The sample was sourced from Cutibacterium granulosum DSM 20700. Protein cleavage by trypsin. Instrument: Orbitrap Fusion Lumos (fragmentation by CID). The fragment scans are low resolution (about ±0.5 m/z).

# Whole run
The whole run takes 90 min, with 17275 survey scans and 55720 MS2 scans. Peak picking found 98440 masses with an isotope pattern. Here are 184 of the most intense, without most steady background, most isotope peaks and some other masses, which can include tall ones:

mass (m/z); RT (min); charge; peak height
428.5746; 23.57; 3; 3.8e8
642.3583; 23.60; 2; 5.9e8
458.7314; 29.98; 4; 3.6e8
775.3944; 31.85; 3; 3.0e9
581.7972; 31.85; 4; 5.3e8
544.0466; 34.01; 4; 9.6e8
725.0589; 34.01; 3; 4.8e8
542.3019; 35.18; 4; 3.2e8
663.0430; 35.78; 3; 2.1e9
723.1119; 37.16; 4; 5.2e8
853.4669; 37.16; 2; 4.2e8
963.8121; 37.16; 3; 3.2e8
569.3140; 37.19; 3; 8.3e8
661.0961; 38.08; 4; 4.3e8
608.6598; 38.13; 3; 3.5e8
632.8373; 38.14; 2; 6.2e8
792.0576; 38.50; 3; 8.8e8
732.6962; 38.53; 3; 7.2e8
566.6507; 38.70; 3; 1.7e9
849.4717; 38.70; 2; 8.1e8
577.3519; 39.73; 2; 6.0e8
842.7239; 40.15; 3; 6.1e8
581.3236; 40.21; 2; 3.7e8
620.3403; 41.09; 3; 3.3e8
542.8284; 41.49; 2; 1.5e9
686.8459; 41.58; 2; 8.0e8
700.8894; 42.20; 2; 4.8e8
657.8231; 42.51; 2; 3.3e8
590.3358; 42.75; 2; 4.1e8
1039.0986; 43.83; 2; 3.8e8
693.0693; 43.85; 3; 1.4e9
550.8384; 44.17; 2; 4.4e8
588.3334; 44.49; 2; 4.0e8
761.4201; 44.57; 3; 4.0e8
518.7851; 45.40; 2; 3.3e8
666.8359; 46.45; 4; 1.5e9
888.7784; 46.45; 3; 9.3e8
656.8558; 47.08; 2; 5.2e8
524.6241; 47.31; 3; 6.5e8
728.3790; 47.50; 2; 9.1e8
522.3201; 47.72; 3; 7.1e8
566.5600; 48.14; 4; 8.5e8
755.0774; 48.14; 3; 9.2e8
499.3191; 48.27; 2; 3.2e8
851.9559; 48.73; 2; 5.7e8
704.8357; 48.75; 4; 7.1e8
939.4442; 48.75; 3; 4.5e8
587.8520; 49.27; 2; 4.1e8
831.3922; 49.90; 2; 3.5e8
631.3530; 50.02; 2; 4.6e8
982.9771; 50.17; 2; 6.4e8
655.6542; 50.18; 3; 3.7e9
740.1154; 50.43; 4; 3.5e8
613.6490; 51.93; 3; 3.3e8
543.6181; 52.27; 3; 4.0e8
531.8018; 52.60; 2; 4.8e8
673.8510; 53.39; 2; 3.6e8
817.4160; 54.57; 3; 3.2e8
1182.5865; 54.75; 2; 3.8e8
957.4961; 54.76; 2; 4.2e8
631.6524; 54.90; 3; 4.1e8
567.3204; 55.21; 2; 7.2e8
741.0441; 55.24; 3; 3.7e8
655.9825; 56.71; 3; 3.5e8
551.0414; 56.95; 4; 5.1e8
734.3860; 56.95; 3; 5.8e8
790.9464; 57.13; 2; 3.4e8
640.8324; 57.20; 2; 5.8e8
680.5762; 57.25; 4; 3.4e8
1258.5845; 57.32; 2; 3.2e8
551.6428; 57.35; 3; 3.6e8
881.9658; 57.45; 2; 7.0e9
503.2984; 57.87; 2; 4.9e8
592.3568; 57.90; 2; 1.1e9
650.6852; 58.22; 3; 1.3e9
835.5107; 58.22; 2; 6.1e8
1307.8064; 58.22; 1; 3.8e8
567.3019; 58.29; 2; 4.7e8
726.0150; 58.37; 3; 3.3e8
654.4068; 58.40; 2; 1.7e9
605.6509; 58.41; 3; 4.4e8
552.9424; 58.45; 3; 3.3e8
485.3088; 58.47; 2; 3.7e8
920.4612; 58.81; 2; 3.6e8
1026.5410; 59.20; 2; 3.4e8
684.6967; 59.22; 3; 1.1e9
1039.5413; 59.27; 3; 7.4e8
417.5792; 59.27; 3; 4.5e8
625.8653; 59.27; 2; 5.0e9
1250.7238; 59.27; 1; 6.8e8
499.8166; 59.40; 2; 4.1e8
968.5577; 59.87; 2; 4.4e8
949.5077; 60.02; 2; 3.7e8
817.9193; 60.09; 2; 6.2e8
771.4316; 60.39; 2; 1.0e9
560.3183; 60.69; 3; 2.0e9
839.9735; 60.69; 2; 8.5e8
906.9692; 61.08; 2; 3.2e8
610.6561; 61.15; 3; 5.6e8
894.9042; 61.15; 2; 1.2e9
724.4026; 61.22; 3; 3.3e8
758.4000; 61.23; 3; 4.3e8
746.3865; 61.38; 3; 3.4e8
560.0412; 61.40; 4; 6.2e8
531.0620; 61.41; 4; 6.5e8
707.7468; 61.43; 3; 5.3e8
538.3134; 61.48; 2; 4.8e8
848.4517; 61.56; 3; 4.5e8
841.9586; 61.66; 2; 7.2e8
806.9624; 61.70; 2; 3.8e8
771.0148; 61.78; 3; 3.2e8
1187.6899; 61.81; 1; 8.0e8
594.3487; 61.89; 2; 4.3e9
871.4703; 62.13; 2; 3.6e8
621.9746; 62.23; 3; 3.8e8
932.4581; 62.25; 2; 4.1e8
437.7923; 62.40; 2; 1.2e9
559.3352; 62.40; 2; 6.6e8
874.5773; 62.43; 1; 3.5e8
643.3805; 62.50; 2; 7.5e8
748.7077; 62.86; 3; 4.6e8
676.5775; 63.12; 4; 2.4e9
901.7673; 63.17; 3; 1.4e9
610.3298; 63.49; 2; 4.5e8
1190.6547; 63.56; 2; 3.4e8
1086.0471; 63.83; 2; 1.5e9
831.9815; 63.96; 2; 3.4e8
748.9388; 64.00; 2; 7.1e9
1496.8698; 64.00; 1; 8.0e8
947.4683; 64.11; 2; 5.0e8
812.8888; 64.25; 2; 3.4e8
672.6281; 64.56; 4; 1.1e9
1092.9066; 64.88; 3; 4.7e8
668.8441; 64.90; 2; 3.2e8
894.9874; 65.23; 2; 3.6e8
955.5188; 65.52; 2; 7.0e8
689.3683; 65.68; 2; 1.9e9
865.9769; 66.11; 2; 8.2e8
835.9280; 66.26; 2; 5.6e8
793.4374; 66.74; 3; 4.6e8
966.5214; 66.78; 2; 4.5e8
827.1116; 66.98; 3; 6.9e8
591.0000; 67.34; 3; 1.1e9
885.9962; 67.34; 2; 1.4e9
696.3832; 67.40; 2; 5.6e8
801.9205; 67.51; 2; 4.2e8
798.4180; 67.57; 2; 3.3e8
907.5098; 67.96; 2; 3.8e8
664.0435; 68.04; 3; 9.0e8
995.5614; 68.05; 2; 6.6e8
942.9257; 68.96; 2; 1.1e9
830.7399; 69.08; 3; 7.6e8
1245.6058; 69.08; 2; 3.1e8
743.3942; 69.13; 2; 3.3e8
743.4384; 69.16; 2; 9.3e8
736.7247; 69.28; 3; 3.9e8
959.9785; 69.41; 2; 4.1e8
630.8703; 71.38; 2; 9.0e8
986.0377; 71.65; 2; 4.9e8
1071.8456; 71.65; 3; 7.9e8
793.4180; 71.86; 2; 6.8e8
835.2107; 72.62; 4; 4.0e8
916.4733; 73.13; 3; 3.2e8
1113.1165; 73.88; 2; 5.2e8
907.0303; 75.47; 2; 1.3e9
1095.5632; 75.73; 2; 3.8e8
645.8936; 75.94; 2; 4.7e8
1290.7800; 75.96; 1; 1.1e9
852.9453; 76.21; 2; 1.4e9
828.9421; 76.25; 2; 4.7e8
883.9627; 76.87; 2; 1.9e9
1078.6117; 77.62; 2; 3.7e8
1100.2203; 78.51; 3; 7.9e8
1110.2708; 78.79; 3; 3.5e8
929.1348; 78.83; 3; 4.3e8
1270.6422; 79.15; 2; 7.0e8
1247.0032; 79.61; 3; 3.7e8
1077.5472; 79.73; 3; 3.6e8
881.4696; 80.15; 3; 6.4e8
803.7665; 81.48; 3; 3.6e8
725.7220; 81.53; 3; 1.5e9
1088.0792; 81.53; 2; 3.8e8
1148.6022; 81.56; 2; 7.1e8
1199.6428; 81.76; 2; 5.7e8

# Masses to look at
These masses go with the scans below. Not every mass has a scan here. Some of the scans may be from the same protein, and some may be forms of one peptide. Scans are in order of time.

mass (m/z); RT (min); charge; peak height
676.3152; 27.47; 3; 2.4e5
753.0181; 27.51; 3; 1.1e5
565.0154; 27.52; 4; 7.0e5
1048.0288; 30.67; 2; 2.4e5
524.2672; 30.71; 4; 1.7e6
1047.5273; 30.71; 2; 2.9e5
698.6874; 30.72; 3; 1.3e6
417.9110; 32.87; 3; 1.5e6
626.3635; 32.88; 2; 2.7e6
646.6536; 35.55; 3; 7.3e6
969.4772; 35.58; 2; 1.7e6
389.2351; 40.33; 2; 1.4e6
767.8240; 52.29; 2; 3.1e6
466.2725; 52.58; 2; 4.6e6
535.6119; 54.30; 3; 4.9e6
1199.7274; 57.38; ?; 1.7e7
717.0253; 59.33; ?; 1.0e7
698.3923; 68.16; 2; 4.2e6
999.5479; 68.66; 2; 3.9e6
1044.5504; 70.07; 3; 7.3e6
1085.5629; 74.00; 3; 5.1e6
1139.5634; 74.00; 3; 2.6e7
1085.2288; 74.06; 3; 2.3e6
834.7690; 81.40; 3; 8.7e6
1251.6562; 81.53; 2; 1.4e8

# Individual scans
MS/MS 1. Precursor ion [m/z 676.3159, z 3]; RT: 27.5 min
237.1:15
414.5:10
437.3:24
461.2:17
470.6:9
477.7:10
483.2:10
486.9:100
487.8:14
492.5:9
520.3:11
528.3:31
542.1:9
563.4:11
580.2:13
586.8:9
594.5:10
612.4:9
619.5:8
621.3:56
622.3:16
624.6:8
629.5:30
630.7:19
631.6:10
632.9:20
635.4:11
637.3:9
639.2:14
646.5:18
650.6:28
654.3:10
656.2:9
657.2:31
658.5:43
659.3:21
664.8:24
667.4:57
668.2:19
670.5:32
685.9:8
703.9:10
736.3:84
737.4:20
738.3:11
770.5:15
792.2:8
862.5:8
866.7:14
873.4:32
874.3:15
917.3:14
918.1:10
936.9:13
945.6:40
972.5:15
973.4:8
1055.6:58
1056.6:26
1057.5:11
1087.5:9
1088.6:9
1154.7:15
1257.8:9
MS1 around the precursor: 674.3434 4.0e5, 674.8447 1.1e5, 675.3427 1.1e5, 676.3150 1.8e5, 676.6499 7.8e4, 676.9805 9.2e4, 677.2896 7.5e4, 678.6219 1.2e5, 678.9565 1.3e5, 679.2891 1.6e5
Rank 1: HGTSHHLGLDVHDC[Carbamidomethyl]SQAR
Est. probability: 99%
Also possible: -
Protein: Xaa-Pro aminopeptidase (L860_08150, A0A9X5LT07)
Ions assigned: y7(2+) at 437.3; y4 at 461.2; y8(2+) at 486.9; b5 at 520.3; b10(2+) at 528.3; y5 at 621.3; y5 M+1 at 622.3; y17-H2O(3+) at 624.6; y11(2+) at 629.5; b6-H2O at 639.2; b12(2+) at 646.5; b6 at 657.2; parent-H2O(3+) at 670.5; y12(2+) at 685.9; b13(2+) at 703.9; y6 at 736.3; y6 M+1 at 737.4; b7 at 770.5; y15(2+) at 866.7; y7 at 873.4; y7 M+1 at 874.3; y16(2+) at 917.3; y17(2+) at 945.6; y8 at 972.5; y8 M+1 at 973.4; b10 at 1055.6; b10 M+1 at 1056.6; y9 at 1087.5; b11 at 1154.7; y11 at 1257.8

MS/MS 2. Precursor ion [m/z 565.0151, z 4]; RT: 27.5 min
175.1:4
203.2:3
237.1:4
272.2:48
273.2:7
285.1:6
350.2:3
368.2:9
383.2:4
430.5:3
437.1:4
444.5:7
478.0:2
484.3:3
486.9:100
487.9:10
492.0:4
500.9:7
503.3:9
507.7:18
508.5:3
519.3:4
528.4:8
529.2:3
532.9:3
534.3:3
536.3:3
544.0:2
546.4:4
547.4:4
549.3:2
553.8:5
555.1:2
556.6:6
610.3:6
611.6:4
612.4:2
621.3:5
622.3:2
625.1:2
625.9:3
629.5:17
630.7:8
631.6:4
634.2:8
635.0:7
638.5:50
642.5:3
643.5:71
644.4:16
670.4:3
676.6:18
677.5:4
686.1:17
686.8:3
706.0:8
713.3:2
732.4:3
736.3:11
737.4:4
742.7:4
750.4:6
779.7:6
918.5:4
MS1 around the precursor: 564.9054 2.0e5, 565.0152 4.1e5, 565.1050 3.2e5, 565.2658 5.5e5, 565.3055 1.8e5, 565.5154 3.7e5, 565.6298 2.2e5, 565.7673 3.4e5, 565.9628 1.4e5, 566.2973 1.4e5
Compared with scan 1, this peptide measures about 230.11 Da heavier. The peaks in common include scan 1's y5, y6, y8(2+), y11(2+) and y12(2+). Shifted by that mass, divided by the ion's charge: that scan's b5 to 750.4 (b7 here), b10(2+) to 643.5 (b12(2+) here).
Rank 1: MVHGTSHHLGLDVHDC[Carbamidomethyl]SQAR
Est. probability: 99%
Also possible: -
Protein: Xaa-Pro aminopeptidase (L860_08150, A0A9X5LT07)
Ions assigned: y1 at 175.1; a2 at 203.2; b3 at 368.2; y8(2+) at 486.9; y13(3+) at 503.3; y5 at 621.3; y5 M+1 at 622.3; y11(2+) at 629.5; b12(2+) at 643.5; y18(3+) at 676.6; y12(2+) at 686.1; y6 at 736.3; y6 M+1 at 737.4; b7 at 750.4

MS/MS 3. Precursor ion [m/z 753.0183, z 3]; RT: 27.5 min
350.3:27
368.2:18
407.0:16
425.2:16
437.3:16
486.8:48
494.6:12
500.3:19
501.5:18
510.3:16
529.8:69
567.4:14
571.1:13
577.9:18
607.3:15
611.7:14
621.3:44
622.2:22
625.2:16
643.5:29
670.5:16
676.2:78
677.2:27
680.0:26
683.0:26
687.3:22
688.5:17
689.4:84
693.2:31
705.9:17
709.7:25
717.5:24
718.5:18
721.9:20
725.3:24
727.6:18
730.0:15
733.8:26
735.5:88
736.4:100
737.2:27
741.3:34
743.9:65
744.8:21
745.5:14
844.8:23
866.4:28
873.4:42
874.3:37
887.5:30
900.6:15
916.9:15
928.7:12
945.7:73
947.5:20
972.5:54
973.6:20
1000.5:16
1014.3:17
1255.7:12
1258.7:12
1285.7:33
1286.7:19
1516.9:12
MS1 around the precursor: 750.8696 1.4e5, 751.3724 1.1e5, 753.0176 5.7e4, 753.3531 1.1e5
Same neutral mass as scan 2, in a different charge state and at about the same time. Shared peaks include that scan's b3, b12(2+), y5, y6 and y8(2+).
Rank 1: MVHGTSHHLGLDVHDC[Carbamidomethyl]SQAR
Est. probability: 99%
Also possible: -
Protein: Xaa-Pro aminopeptidase (L860_08150, A0A9X5LT07)
Ions assigned: b3-H2O at 350.3; b3 at 368.2; b4 at 425.2; y7(2+) at 437.3; y8(2+) at 486.8; y5 at 621.3; y5 M+1 at 622.2; b12(2+) at 643.5; b13(2+) at 693.2; y19(3+) at 709.7; y6 at 736.4; y13-H2O(2+) at 745.5; y15(2+) at 866.4; y7 at 873.4; b8 at 887.5; y16(2+) at 916.9; y17(2+) at 945.7; y8 at 972.5; y8 M+1 at 973.6; b9 at 1000.5; y18(2+) at 1014.3; b12 at 1285.7; b12 M+1 at 1286.7

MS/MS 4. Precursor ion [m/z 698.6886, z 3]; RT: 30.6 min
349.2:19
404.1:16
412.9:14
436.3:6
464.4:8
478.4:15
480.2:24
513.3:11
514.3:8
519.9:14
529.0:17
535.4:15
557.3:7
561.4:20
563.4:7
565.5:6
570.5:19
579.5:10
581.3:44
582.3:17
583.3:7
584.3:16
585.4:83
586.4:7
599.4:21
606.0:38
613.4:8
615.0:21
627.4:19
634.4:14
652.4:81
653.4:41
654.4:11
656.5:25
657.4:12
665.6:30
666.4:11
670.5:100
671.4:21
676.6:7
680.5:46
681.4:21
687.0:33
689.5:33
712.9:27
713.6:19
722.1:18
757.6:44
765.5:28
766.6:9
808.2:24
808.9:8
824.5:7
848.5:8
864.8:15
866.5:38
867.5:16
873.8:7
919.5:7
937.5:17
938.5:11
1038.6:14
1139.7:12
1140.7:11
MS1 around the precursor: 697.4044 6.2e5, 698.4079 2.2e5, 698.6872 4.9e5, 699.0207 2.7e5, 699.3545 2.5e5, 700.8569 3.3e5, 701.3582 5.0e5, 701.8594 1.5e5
Rank 1: RLASHTSAMTTATLATMSSR
Est. probability: 99%
Also possible: -
Protein: PucR family transcriptional regulator (H641_00834, U1F348)
Ions assigned: y3 at 349.2; b8(2+) at 412.9; b9(2+) at 478.4; y4 at 480.2; y10(2+) or b10-H2O(2+) at 519.9; b10(2+) at 529.0; y11-H2O(2+) at 561.4; y5-H2O at 563.4; b5 at 565.5; y11(2+) or b11-H2O(2+) at 570.5; b11(2+) at 579.5; y5 at 581.3; y5 M+1 at 582.3; y17(3+) at 585.4; b12(2+) at 615.0; y6 at 652.4; y6 M+1 at 653.4; b13-H2O(2+) at 656.5; b13(2+) at 665.6; b14-H2O(2+) at 712.9; b14(2+) at 722.1; b15(2+) at 757.6; y7 or y15(2+) at 765.5; b16(2+) at 808.2; b8 at 824.5; y8-H2O at 848.5; y8 at 866.5; y8 M+1 at 867.5; y9-H2O at 919.5; y9 at 937.5; y10 at 1038.6

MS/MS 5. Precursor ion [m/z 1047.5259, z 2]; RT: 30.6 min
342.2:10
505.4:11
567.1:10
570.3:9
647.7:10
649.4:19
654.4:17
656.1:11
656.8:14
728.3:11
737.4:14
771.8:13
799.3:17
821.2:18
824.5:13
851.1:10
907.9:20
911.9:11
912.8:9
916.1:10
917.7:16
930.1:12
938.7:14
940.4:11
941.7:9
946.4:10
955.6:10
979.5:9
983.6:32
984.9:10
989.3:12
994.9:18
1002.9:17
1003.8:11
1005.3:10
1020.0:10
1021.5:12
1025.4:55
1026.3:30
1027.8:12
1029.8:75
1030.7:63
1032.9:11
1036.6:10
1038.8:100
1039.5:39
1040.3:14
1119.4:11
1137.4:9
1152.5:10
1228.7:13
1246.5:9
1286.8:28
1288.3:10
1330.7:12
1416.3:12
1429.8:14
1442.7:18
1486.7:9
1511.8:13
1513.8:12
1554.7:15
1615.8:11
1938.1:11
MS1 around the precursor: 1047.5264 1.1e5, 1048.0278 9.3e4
Rank 1: RLASHTSAMTTATLATMSSR
Est. probability: 90%
Also possible: -
Protein: PucR family transcriptional regulator (H641_00834, U1F348)
Ions assigned: y11(2+) or b11-H2O(2+) at 570.3; b6-NH3 at 649.4; b8 at 824.5; b9 at 955.6; y10-NH3 at 1021.5; parent-H2O(2+) at 1038.8; b12 at 1228.7; b14 at 1442.7; y15-H2O at 1511.8; b15 at 1513.8; y19 at 1938.1

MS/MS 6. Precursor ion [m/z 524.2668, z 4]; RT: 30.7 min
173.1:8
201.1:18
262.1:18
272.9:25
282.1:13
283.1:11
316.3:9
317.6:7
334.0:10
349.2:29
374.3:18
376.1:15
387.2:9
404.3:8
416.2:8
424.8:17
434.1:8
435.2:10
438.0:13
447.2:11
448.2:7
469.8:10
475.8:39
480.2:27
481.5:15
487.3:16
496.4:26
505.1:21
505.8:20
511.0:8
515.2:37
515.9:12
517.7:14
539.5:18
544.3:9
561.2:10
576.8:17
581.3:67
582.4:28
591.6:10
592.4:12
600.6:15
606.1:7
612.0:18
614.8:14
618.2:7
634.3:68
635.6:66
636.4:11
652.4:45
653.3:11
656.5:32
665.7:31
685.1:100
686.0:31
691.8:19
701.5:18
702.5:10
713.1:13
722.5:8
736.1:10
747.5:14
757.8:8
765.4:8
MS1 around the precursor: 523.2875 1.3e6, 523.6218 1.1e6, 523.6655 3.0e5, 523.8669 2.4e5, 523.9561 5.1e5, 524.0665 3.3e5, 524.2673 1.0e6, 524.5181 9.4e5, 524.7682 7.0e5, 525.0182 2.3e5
Same neutral mass as scan 4, in a different charge state and at about the same time. Shared peaks include scan 4's b12(2+), b13(2+), b15(2+), y3, y4, y5 and y6.
Rank 1: RLASHTSAMTTATLATMSSR
Est. probability: 99%
Also possible: -
Protein: PucR family transcriptional regulator (H641_00834, U1F348)
Ions assigned: y2 at 262.1; y3 at 349.2; y8(2+) at 434.1; y4 at 480.2; y5 at 581.3; y5 M+1 at 582.4; b12(2+) at 614.8; y6 at 652.4; y6 M+1 at 653.3; b13-H2O(2+) at 656.5; b13(2+) at 665.7; b15(2+) at 757.8; y7 at 765.4

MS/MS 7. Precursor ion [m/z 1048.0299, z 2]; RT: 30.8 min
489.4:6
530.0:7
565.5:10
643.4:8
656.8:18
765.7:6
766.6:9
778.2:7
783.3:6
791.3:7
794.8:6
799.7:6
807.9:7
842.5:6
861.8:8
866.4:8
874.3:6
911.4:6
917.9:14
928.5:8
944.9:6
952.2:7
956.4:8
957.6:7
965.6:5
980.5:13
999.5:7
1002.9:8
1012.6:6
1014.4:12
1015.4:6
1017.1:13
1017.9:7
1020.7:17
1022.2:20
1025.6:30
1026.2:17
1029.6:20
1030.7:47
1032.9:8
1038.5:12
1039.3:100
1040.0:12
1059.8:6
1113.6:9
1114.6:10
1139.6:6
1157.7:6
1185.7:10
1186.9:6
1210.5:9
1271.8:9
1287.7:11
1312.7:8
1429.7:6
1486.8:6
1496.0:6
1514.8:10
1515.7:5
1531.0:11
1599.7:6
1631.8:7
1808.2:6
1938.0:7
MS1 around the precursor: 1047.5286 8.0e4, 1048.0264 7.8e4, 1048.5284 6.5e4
Rank 1: RLASHTSAMTTATLATMSSR at M+1
Est. probability: 90%
Also possible: -
Protein: PucR family transcriptional regulator (H641_00834, U1F348)
Ions assigned: b5 at 565.5; y8 at 866.4; y10-H2O at 1020.7; b11 at 1157.7; b12-H2O at 1210.5; b13-NH3 at 1312.7; y19 at 1938.0

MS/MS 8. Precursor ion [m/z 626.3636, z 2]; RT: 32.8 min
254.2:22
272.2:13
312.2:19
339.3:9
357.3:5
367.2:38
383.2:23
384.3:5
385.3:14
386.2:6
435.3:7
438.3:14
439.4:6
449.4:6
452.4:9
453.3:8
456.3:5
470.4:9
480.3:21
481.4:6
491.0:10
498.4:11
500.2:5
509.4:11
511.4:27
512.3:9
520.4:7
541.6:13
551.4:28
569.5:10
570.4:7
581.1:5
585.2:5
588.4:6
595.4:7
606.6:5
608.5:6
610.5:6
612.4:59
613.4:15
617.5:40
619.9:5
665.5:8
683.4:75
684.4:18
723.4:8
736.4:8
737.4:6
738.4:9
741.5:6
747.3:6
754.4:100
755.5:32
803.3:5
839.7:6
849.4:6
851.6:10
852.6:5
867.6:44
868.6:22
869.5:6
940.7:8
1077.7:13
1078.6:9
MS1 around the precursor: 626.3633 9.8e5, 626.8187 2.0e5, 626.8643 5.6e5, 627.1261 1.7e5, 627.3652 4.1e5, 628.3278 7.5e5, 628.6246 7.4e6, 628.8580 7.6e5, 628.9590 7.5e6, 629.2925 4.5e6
Rank 1: GLTILAATQAHR
Est. probability: 99%
Also possible: -
Protein: PucR family transcriptional regulator (H641_00834, U1F348)
Ions assigned: b3-H2O at 254.2; b3 at 272.2; y2 at 312.2; a4 at 357.3; b4-H2O at 367.2; y3 at 383.2; y3 M+1 at 384.3; b4 at 385.3; a5 at 470.4; b5-H2O at 480.3; y9(2+) at 491.0; b5 at 498.4; y4 at 511.4; y4 M+1 at 512.3; y10(2+) at 541.6; b6-H2O at 551.4; b6 at 569.5; y5-NH3 at 595.4; y5 at 612.4; y5 M+1 at 613.4; parent-H2O(2+) at 617.5; y6 at 683.4; y6 M+1 at 684.4; b8-H2O at 723.4; y7-H2O at 736.4; b8 at 741.5; y7 at 754.4; y7 M+1 at 755.5; y8-H2O at 849.4; b9-H2O at 851.6; y8 at 867.6; y8 M+1 at 868.6; b9 at 869.5; b10 at 940.7; b11 at 1077.7; b11 M+1 at 1078.6

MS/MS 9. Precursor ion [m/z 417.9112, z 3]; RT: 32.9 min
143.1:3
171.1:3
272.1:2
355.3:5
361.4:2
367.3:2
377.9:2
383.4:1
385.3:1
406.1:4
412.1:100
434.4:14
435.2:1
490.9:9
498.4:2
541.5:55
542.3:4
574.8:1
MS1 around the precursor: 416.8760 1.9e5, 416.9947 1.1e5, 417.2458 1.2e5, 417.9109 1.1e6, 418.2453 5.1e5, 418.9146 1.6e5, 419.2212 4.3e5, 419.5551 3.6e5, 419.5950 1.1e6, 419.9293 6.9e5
Same neutral mass as scan 8, in a different charge state and at about the same time. Shared peaks include that scan's b3, b4, b5, y9(2+) and y10(2+).
Rank 1: GLTILAATQAHR
Est. probability: 90%
Also possible: -
Protein: PucR family transcriptional regulator (H641_00834, U1F348)
Ions assigned: a2 at 143.1; b2 at 171.1; b3 at 272.1; b4-H2O at 367.3; y7(2+) at 377.9; b4 at 385.3; parent-H2O(3+) at 412.1; y8(2+) at 434.4; y9(2+) at 490.9; b5 at 498.4; y10(2+) at 541.5

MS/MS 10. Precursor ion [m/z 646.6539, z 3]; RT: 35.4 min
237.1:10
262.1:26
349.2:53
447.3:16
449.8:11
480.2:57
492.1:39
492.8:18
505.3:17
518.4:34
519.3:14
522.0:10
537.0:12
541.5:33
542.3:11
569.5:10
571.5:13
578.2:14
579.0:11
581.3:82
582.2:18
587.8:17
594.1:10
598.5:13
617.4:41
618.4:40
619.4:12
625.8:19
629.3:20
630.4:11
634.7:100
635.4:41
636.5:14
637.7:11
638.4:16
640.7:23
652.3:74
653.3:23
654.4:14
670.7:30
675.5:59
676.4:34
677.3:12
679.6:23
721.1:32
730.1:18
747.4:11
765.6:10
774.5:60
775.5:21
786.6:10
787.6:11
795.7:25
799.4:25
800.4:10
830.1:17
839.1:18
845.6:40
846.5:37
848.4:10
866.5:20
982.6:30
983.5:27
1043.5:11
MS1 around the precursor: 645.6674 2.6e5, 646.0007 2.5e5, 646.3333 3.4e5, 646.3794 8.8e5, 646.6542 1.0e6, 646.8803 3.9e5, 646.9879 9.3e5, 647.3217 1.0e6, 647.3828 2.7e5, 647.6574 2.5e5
Against scan 6, the neutral mass is about 156.10 Da lighter. The peaks in common include scan 6's y2, y3, y4, y5 and y6. Shifted by that mass, divided by the ion's charge: scan 6's b12(2+) to 537.0 (b11(2+) here), b13(2+) to 587.8 (b12(2+) here), b15(2+) to 679.6 (b14(2+) here).
Rank 1: LASHTSAMTTATLATMSSR
Est. probability: 99%
Also possible: -
Protein: PucR family transcriptional regulator (H641_00834, U1F348)
Ions assigned: y2 at 262.1; y3 at 349.2; y4 at 480.2; b11(2+) at 537.0; b12-H2O(2+) at 578.2; y5 at 581.3; y5 M+1 at 582.2; b12(2+) at 587.8; parent-H2O(3+) at 640.7; y6 at 652.3; y6 M+1 at 653.3; b14(2+) at 679.6; b15(2+) at 730.1; y7-H2O at 747.4; y15(2+) at 765.6; b16-H2O(2+) at 786.6; b16(2+) at 795.7; b8 at 799.4; b8 M+1 at 800.4; b17-H2O(2+) at 830.1; b17(2+) at 839.1; y8 at 866.5

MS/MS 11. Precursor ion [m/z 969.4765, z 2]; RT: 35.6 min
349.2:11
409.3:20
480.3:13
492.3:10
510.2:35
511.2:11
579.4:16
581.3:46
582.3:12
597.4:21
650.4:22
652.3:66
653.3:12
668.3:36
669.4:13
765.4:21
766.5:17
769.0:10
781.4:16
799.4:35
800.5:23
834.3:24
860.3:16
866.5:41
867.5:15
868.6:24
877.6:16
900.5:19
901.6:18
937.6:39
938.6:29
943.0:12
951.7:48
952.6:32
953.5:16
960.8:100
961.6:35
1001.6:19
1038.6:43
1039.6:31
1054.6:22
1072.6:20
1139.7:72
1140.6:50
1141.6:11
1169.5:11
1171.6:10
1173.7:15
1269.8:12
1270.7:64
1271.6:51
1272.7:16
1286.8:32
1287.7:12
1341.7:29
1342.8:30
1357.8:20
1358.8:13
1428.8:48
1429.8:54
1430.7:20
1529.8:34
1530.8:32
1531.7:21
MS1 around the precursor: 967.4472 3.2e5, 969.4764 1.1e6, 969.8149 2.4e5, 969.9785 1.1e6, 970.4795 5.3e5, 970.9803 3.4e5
The same neutral mass as scan 10, at another charge and at about the same time. Shared peaks include that scan's b8, y3, y4, y5, y6 and y8.
Rank 1: LASHTSAMTTATLATMSSR
Est. probability: 99%
Also possible: -
Protein: PucR family transcriptional regulator (H641_00834, U1F348)
Ions assigned: y3 at 349.2; b4 at 409.3; y4 at 480.3; b5-H2O at 492.3; b5 at 510.2; b5 M+1 at 511.2; b6-H2O at 579.4; y5 at 581.3; y5 M+1 at 582.3; b6 at 597.4; b7-H2O at 650.4; y6 at 652.3; y6 M+1 at 653.3; b7 at 668.3; b7 M+1 at 669.4; y7 or y15(2+) at 765.4; b8-H2O at 781.4; b8 at 799.4; b8 M+1 at 800.5; y8 at 866.5; y8 M+1 at 867.5; y17-H2O(2+) at 868.6; y17(2+) at 877.6; b9 at 900.5; y9 at 937.6; y9 M+1 at 938.6; parent-H2O(2+) at 960.8; b10 at 1001.6; y10 at 1038.6; y10 M+1 at 1039.6; b11-H2O at 1054.6; b11 at 1072.6; y11 at 1139.7; y11 M+1 at 1140.6; b12 at 1173.7; y12 at 1270.7; y12 M+1 at 1271.6; b13 at 1286.8; b13 M+1 at 1287.7; y13 at 1341.7; y13 M+1 at 1342.8; b14 at 1357.8; b14 M+1 at 1358.8; y14 at 1428.8; y14 M+1 at 1429.8; y15 at 1529.8; y15 M+1 at 1530.8

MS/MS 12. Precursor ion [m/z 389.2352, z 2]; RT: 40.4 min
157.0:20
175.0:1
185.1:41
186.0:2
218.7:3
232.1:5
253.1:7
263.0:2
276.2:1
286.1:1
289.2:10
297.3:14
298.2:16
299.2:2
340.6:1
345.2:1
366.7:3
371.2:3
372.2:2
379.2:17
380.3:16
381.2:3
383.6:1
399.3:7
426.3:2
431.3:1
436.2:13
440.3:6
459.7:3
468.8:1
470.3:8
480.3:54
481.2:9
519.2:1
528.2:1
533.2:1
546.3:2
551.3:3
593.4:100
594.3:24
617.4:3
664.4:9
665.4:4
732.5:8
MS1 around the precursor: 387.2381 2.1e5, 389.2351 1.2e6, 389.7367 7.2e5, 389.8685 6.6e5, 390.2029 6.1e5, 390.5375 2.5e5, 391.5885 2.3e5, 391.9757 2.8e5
Rank 1: LAITFGR
Est. probability: 99%
Also possible: -
Protein: PucR family transcriptional regulator (H641_00834, U1F348)
Ions assigned: a2 or y1-H2O at 157.0; b2 at 185.1; y2 at 232.1; y5(2+) at 297.3; b3 at 298.2; a4 at 371.2; y3 at 379.2; b4 at 399.3; y4 at 480.3; y4 M+1 at 481.2; b5 at 546.3; y5 at 593.4; y5 M+1 at 594.3; y6 at 664.4; y6 M+1 at 665.4

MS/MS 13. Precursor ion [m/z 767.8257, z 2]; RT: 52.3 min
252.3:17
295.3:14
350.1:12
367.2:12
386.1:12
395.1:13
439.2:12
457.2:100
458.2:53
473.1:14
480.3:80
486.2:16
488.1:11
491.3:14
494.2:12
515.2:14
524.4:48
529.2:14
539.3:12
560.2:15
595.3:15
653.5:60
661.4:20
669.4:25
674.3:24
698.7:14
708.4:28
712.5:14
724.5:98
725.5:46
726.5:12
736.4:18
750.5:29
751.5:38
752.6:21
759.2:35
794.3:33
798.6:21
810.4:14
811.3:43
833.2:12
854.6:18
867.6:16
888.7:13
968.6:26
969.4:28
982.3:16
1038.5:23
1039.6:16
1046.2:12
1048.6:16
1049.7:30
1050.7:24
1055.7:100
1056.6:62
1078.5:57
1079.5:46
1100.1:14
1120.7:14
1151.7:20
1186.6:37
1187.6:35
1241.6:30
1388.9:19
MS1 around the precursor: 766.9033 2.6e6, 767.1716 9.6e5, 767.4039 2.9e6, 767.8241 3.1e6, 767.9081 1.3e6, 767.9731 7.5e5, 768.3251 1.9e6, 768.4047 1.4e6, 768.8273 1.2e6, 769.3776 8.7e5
Rank 1: GMC[Carbamidomethyl]MSDEPGIYFK
Est. probability: 99%
Also possible: -
Protein: Xaa-Pro aminopeptidase (L860_08150, A0A9X5LT07)
Ions assigned: y3 at 457.2; b4 at 480.3; a5 at 539.3; y6 at 724.5; y6 M+1 at 725.5; parent-H2O(2+) at 759.2; b7 at 811.3; y8 at 968.6; y9-NH3 at 1038.5; y9-NH3 M+1 at 1039.6; y9 at 1055.7; y9 M+1 at 1056.6; b10 at 1078.5; b10 M+1 at 1079.5; y10 at 1186.6; y10 M+1 at 1187.6; b11 at 1241.6

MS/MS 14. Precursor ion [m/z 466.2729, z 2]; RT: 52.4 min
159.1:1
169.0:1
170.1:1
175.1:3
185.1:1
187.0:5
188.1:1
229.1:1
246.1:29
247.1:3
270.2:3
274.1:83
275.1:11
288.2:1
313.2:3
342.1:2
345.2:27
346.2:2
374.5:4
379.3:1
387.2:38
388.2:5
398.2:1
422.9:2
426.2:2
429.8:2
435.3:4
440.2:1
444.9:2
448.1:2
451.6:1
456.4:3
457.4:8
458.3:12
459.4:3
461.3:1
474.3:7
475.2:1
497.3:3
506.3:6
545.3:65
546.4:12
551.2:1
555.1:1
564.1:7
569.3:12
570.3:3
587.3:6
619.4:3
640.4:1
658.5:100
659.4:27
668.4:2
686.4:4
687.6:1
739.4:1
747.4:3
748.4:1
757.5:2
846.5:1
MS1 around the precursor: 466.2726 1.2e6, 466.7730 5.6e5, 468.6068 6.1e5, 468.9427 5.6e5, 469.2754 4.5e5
Rank 1: SWISIVAR
Est. probability: 99%
Also possible: -
Protein: PucR family transcriptional regulator (H641_00834, U1F348)
Ions assigned: y1 at 175.1; y2 or a2 at 246.1; b2 at 274.1; y3 at 345.2; b3 at 387.2; b3 M+1 at 388.2; parent-H2O(2+) at 457.4; y4 at 458.3; y4 M+1 at 459.4; b4 at 474.3; b4 M+1 at 475.2; y5 at 545.3; y5 M+1 at 546.4; b5-H2O at 569.3; b5 at 587.3; y6 at 658.5; y6 M+1 at 659.4; b6 at 686.4; b6 M+1 at 687.6

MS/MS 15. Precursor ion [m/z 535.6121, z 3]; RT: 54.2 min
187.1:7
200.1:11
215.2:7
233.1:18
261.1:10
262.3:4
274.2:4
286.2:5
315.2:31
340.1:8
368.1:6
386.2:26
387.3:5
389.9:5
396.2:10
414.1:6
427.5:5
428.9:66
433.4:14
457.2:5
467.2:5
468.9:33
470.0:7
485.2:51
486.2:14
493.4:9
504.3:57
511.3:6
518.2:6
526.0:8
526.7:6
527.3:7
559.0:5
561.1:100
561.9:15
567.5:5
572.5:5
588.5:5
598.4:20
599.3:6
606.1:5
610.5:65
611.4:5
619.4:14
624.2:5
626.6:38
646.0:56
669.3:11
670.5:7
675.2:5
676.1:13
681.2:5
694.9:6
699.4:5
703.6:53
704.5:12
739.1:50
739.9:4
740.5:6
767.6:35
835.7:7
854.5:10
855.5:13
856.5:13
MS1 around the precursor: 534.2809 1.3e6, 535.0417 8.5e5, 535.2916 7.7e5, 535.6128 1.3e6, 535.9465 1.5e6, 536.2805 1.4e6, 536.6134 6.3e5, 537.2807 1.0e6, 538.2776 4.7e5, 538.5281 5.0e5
Rank 1: AGADAVLAASVFHYGR
Est. probability: 99%
Also possible: -
Protein: Imidazole glycerol phosphate synthase subunit HisF (hisF, A0A9X5LU57)
Ions assigned: b3 at 200.1; y2-NH3 at 215.2; b4 at 315.2; b5-H2O at 368.1; b5 at 386.2; b5 M+1 at 387.3; y7(2+) at 433.4; b6-H2O at 467.2; y8(2+) at 468.9; b6 at 485.2; b6 M+1 at 486.2; y9(2+) at 504.3; y10(2+) at 561.1; b7 at 598.4; b7 M+1 at 599.3; y11(2+) at 610.5; y12(2+) at 646.0; b8 at 669.3; y13(2+) at 703.6; y14(2+) at 739.1; b9 at 740.5; y15(2+) at 767.6

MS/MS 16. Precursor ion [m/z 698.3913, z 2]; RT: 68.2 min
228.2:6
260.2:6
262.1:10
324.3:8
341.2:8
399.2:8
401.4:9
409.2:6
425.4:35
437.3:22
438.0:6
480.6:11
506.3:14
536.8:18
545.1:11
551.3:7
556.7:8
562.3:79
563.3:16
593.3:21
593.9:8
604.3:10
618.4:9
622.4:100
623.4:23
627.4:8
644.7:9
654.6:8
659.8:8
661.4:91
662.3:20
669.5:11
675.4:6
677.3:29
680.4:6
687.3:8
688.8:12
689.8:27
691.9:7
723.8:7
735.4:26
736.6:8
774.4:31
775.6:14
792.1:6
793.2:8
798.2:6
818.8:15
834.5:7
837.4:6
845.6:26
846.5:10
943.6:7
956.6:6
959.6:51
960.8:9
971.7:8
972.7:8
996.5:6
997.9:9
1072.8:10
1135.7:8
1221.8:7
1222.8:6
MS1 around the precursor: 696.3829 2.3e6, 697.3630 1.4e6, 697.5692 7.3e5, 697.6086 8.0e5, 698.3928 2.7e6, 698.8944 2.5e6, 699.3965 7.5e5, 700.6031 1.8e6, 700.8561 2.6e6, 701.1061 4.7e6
Rank 1: [Gln->pyro-Glu]-QVLLNAIVHYSR
Est. probability: 99%
Also possible: -
Protein: PucR family transcriptional regulator (H641_00834, U1F348)
Ions assigned: y2 at 262.1; b3 at 324.3; y3 at 425.4; b4 at 437.3; y8(2+) at 480.6; y9(2+) at 536.8; b5 at 551.3; y4 at 562.3; y4 M+1 at 563.3; y10(2+) at 593.3; b6-H2O at 604.3; b6 at 622.4; b6 M+1 at 623.4; y5 at 661.4; y5 M+1 at 662.3; b7 at 735.4; b7 M+1 at 736.6; y6 at 774.4; y6 M+1 at 775.6; b8 at 834.5; y7 at 845.6; y7 M+1 at 846.5; a9 at 943.6; y8 at 959.6; b9 at 971.7; b11 at 1221.8; b11 M+1 at 1222.8

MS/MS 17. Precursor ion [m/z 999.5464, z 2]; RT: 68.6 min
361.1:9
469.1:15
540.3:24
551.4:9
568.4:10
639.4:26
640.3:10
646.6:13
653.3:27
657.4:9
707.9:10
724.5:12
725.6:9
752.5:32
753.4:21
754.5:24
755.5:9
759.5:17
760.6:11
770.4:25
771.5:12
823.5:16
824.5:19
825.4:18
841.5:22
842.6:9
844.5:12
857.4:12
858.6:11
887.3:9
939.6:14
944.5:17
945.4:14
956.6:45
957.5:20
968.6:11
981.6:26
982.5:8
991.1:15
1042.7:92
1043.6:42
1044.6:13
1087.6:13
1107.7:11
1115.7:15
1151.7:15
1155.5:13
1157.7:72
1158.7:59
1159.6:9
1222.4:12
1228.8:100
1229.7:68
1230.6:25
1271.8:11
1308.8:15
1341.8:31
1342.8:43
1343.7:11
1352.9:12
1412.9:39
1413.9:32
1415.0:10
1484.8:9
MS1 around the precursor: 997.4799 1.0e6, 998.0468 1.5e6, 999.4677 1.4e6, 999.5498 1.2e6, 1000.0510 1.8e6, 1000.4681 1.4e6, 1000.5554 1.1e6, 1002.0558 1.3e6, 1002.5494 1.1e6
Rank 1: VSINTAAIADPSVIATIADR
Est. probability: 99%
Also possible: -
Protein: Imidazole glycerol phosphate synthase subunit HisF (hisF, A0A9X5LU57)
Ions assigned: y3 at 361.1; b6-H2O at 568.4; b7-H2O at 639.4; y6 at 646.6; b7 at 657.4; b8-H2O at 752.5; y7 at 759.5; b8 at 770.4; b8 M+1 at 771.5; b9-H2O at 823.5; b9-NH3 at 824.5; b9 at 841.5; b9 M+1 at 842.6; y8 at 858.6; b10-NH3 at 939.6; b10 at 956.6; b10 M+1 at 957.5; y10 at 1042.7; y10 M+1 at 1043.6; y11 at 1157.7; y11 M+1 at 1158.7; y12 at 1228.8; y12 M+1 at 1229.7; y13 at 1341.8; b14 at 1352.9; y14 at 1412.9; y14 M+1 at 1413.9

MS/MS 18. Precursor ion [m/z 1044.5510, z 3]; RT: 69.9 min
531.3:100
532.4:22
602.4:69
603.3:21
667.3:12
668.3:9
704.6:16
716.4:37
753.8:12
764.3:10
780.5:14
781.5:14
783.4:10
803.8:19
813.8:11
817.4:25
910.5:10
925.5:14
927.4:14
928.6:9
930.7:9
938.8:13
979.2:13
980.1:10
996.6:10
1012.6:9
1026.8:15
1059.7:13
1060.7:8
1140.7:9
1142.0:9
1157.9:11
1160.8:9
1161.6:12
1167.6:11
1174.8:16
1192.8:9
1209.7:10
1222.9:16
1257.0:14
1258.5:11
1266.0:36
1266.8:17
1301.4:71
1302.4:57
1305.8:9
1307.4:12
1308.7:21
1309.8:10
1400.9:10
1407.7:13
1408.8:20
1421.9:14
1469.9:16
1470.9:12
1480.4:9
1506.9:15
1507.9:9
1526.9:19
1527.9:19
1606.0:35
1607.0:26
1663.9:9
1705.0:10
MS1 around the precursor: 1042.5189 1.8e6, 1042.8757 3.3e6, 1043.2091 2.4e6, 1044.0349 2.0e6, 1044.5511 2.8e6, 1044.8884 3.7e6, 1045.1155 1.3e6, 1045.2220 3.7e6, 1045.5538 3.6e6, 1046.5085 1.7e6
Rank 1: VVAALADHFSEGPIVVGPVVDELTNAPTSAR
Est. probability: 90%
Also possible: -
Protein: PucR family transcriptional regulator (H641_00834, U1F348)
Ions assigned: y5 at 531.3; y5 M+1 at 532.4; y6 at 602.4; y6 M+1 at 603.3; b14(2+) at 704.6; y7 at 716.4; y15(2+) at 764.3; b16(2+) at 803.8; y16(2+) at 813.8; y8 at 817.4; y20(2+) at 996.6; y10 at 1059.7; y10 M+1 at 1060.7; b11 at 1140.7; y11 at 1174.8; b25(2+) at 1266.0; b26(2+) at 1301.4; b14 at 1407.7; y14 at 1469.9; y14 M+1 at 1470.9; b15 at 1506.9; b15 M+1 at 1507.9; y15 at 1526.9; y15 M+1 at 1527.9; b16 at 1606.0; b16 M+1 at 1607.0

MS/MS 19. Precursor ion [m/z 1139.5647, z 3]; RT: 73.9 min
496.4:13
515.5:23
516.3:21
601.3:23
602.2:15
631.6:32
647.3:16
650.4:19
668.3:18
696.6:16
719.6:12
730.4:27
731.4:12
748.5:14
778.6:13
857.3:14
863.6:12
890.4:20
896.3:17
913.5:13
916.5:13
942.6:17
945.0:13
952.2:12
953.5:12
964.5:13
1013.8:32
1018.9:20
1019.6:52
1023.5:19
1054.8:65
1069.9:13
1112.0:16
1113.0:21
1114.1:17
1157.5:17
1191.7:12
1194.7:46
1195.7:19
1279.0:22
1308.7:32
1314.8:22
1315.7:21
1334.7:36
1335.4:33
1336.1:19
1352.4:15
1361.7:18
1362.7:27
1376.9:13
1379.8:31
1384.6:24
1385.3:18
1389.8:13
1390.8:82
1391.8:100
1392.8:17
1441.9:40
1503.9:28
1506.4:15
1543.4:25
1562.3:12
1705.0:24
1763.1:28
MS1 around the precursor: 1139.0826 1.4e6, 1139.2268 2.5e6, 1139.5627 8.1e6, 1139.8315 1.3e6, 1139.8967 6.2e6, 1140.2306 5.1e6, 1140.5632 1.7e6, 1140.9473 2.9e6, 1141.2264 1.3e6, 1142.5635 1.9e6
Rank 1: none found

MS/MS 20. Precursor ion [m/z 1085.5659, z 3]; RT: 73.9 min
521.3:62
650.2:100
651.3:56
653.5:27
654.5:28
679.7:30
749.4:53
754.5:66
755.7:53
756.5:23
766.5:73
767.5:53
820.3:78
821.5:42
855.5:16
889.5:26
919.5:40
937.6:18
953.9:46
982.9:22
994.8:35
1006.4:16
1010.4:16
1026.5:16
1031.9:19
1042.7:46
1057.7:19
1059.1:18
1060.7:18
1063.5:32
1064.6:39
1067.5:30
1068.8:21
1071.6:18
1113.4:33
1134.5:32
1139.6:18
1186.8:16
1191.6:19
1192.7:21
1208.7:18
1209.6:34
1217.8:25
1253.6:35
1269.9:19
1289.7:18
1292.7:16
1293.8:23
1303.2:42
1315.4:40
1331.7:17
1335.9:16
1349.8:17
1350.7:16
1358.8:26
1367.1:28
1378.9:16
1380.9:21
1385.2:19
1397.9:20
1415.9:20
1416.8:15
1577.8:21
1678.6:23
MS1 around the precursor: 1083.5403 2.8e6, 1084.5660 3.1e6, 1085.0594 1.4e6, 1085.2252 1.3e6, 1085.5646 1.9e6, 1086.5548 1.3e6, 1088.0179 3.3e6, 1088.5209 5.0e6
Rank 1: AVALAALRPMPGQTLWDLGTGAGSVAVEWC[Carbamidomethyl]R at M+1
Est. probability: 98%
Also possible: -
Protein: Precorrin 8 decarboxylase (H641_08867, U1F8L7)
Ions assigned: y3 at 521.3; y4 at 650.2; y4 M+1 at 651.3; y5 at 749.4; b8 at 766.5; y6 at 820.3; y6 M+1 at 821.5; y7 at 919.5; b10 at 994.8; y8 at 1006.4; b20(2+) at 1031.9; b21(2+) at 1060.7; y9 at 1063.5; y10 at 1134.5; y11 at 1191.6; b25-H2O(2+) at 1208.7; b25(2+) at 1217.8; b26(2+) at 1253.6; y12 at 1292.7; b27-H2O(2+) at 1293.8; b27(2+) at 1303.2; y13-H2O at 1331.7; y13 or a14 at 1349.8; b28(2+) at 1367.1; y15 at 1577.8

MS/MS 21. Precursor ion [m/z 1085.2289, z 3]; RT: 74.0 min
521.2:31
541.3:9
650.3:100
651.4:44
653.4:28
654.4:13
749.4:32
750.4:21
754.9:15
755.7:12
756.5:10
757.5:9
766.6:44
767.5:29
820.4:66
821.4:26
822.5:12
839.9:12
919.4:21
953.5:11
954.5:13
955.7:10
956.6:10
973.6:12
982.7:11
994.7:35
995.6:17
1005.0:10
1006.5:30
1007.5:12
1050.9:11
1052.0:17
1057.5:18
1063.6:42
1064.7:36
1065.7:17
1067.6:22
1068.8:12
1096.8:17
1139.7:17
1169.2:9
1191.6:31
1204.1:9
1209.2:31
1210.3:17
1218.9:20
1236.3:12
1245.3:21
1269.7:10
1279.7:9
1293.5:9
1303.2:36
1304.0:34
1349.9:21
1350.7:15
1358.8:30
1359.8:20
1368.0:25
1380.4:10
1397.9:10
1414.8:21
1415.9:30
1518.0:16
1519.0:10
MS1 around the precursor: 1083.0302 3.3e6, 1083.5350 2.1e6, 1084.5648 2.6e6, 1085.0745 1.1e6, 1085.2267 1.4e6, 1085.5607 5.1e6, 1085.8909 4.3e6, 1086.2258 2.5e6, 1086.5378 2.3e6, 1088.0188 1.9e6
Rank 1: AVALAALRPMPGQTLWDLGTGAGSVAVEWC[Carbamidomethyl]R
Est. probability: 90%
Also possible: -
Protein: Precorrin 8 decarboxylase (H641_08867, U1F8L7)
Ions assigned: y3 at 521.2; y4 at 650.3; y4 M+1 at 651.4; y5 at 749.4; b8 at 766.6; y6 at 820.4; y6 M+1 at 821.4; y7 at 919.4; b10 at 994.7; b10 M+1 at 995.6; y8 at 1006.5; y8 M+1 at 1007.5; y9 at 1063.6; y11 at 1191.6; b27(2+) at 1303.2; y26(2+) at 1414.8

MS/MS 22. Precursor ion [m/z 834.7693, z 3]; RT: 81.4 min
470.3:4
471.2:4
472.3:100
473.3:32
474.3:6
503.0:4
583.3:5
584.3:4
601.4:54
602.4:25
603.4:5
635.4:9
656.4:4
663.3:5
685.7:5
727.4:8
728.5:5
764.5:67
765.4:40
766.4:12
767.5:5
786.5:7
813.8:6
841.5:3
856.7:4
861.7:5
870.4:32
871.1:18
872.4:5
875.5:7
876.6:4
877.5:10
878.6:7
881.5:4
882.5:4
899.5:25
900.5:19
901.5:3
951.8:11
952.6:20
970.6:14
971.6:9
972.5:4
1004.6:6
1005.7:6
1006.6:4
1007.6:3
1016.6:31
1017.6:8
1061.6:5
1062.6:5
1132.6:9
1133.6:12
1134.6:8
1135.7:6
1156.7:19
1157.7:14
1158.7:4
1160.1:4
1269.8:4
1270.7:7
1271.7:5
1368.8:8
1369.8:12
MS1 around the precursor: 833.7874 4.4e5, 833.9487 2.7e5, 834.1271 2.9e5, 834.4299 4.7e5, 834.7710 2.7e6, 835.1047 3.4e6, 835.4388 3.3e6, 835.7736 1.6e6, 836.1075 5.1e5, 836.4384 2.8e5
Rank 1: ALTGDEQAIAWLVEQIYEPLSR
Est. probability: 99%
Also possible: -
Protein: PucR family transcriptional regulator (H641_00834, U1F348)
Ions assigned: y4 at 472.3; y4 M+1 at 473.3; y5-H2O at 583.3; y5 at 601.4; y5 M+1 at 602.4; b12(2+) at 635.4; y6 at 764.5; y6 M+1 at 765.4; b8 at 786.5; b16(2+) at 870.4; y7 at 877.5; y7 M+1 at 878.6; b9-H2O at 881.5; b9-NH3 at 882.5; b9 at 899.5; b17(2+) at 951.8; b10-H2O at 952.6; b10 at 970.6; b10 M+1 at 971.6; y8 at 1005.7; y8 M+1 at 1006.6; b11 at 1156.7; b11 M+1 at 1157.7; b12 at 1269.8; b13 at 1368.8

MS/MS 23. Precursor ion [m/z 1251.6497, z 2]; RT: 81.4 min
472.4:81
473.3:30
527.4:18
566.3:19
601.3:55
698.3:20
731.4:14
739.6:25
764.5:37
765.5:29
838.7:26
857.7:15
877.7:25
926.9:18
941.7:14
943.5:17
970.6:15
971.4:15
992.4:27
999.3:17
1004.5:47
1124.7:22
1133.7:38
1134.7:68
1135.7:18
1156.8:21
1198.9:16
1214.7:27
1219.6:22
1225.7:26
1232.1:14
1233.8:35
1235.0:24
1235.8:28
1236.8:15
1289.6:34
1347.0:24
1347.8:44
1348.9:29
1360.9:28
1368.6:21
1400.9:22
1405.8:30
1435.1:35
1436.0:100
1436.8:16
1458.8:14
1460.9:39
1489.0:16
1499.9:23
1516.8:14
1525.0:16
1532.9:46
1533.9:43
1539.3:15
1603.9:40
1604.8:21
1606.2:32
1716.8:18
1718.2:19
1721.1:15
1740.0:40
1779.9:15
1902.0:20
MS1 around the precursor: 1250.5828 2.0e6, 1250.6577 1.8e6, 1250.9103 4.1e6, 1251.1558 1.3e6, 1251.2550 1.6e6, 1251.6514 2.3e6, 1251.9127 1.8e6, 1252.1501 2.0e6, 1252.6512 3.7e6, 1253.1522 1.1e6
The same neutral mass as scan 22, at another charge and at about the same time. The peaks in common include scan 22's b10, b11, b13, y4, y5, y6 and y7.
Rank 1: ALTGDEQAIAWLVEQIYEPLSR
Est. probability: 90%
Also possible: -
Protein: PucR family transcriptional regulator (H641_00834, U1F348)
Ions assigned: y4 at 472.4; y4 M+1 at 473.3; y5 at 601.3; b7-NH3 at 698.3; y6 at 764.5; y7 at 877.7; b10 at 970.6; y9 at 1134.7; y9 M+1 at 1135.7; b11 at 1156.8; y10 at 1233.8; y10 M+1 at 1235.0; y11 at 1347.0; b13 at 1368.6; y12 at 1532.9; y12 M+1 at 1533.9; y13 at 1603.9; y13 M+1 at 1604.8; y14 at 1716.8; b16-H2O at 1721.1; b17 at 1902.0

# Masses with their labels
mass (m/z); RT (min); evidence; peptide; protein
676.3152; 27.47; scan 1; HGTSHHLGLDVHDC[Carbamidomethyl]SQAR; Xaa-Pro aminopeptidase (A0A9X5LT07)
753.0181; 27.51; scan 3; MVHGTSHHLGLDVHDC[Carbamidomethyl]SQAR; Xaa-Pro aminopeptidase (A0A9X5LT07)
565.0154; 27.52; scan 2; MVHGTSHHLGLDVHDC[Carbamidomethyl]SQAR; Xaa-Pro aminopeptidase (A0A9X5LT07)
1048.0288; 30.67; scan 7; RLASHTSAMTTATLATMSSR at M+1; PucR family transcriptional regulator (U1F348)
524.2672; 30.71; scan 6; RLASHTSAMTTATLATMSSR; PucR family transcriptional regulator (U1F348)
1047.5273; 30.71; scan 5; RLASHTSAMTTATLATMSSR; PucR family transcriptional regulator (U1F348)
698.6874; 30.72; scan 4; RLASHTSAMTTATLATMSSR; PucR family transcriptional regulator (U1F348)
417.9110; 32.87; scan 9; GLTILAATQAHR; PucR family transcriptional regulator (U1F348)
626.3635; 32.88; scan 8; GLTILAATQAHR; PucR family transcriptional regulator (U1F348)
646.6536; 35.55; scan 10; LASHTSAMTTATLATMSSR; PucR family transcriptional regulator (U1F348)
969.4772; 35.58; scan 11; LASHTSAMTTATLATMSSR; PucR family transcriptional regulator (U1F348)
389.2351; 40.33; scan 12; LAITFGR; PucR family transcriptional regulator (U1F348)
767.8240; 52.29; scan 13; GMC[Carbamidomethyl]MSDEPGIYFK; Xaa-Pro aminopeptidase (A0A9X5LT07)
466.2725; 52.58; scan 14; SWISIVAR; PucR family transcriptional regulator (U1F348)
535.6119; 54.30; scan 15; AGADAVLAASVFHYGR; hisF
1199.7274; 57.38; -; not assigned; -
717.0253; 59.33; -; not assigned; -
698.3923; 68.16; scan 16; [Gln->pyro-Glu]-QVLLNAIVHYSR; PucR family transcriptional regulator (U1F348)
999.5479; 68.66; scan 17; VSINTAAIADPSVIATIADR; hisF
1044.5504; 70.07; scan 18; VVAALADHFSEGPIVVGPVVDELTNAPTSAR; PucR family transcriptional regulator (U1F348)
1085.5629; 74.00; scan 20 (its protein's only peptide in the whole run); AVALAALRPMPGQTLWDLGTGAGSVAVEWC[Carbamidomethyl]R at M+1; Precorrin 8 decarboxylase (U1F8L7) (rests on one peptide)
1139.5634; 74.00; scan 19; not assigned; -
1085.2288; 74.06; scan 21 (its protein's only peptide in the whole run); AVALAALRPMPGQTLWDLGTGAGSVAVEWC[Carbamidomethyl]R; Precorrin 8 decarboxylase (U1F8L7) (rests on one peptide)
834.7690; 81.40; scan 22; ALTGDEQAIAWLVEQIYEPLSR; PucR family transcriptional regulator (U1F348)
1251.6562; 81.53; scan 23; ALTGDEQAIAWLVEQIYEPLSR; PucR family transcriptional regulator (U1F348)

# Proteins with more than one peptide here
- Scans 1, 2, 3 and 13: 3 peptides of Xaa-Pro aminopeptidase (L860_08150, A0A9X5LT07). These scans cover residues 410-429 and 440-452 of its 503 residues.
- Scans 4, 5, 6, 7, 8, 9, 10, 11, 12, 14, 16, 18, 22 and 23: 8 peptides of PucR family transcriptional regulator (H641_00834, U1F348). These scans cover residues 33-52, 65-72, 137-148, 229-240, 259-289, 318-339 and 398-404 of its 427 residues.
- Scans 15 and 17: 2 peptides of Imidazole glycerol phosphate synthase subunit HisF (hisF, A0A9X5LU57). These scans cover residues 101-120 and 220-235 of its 253 residues.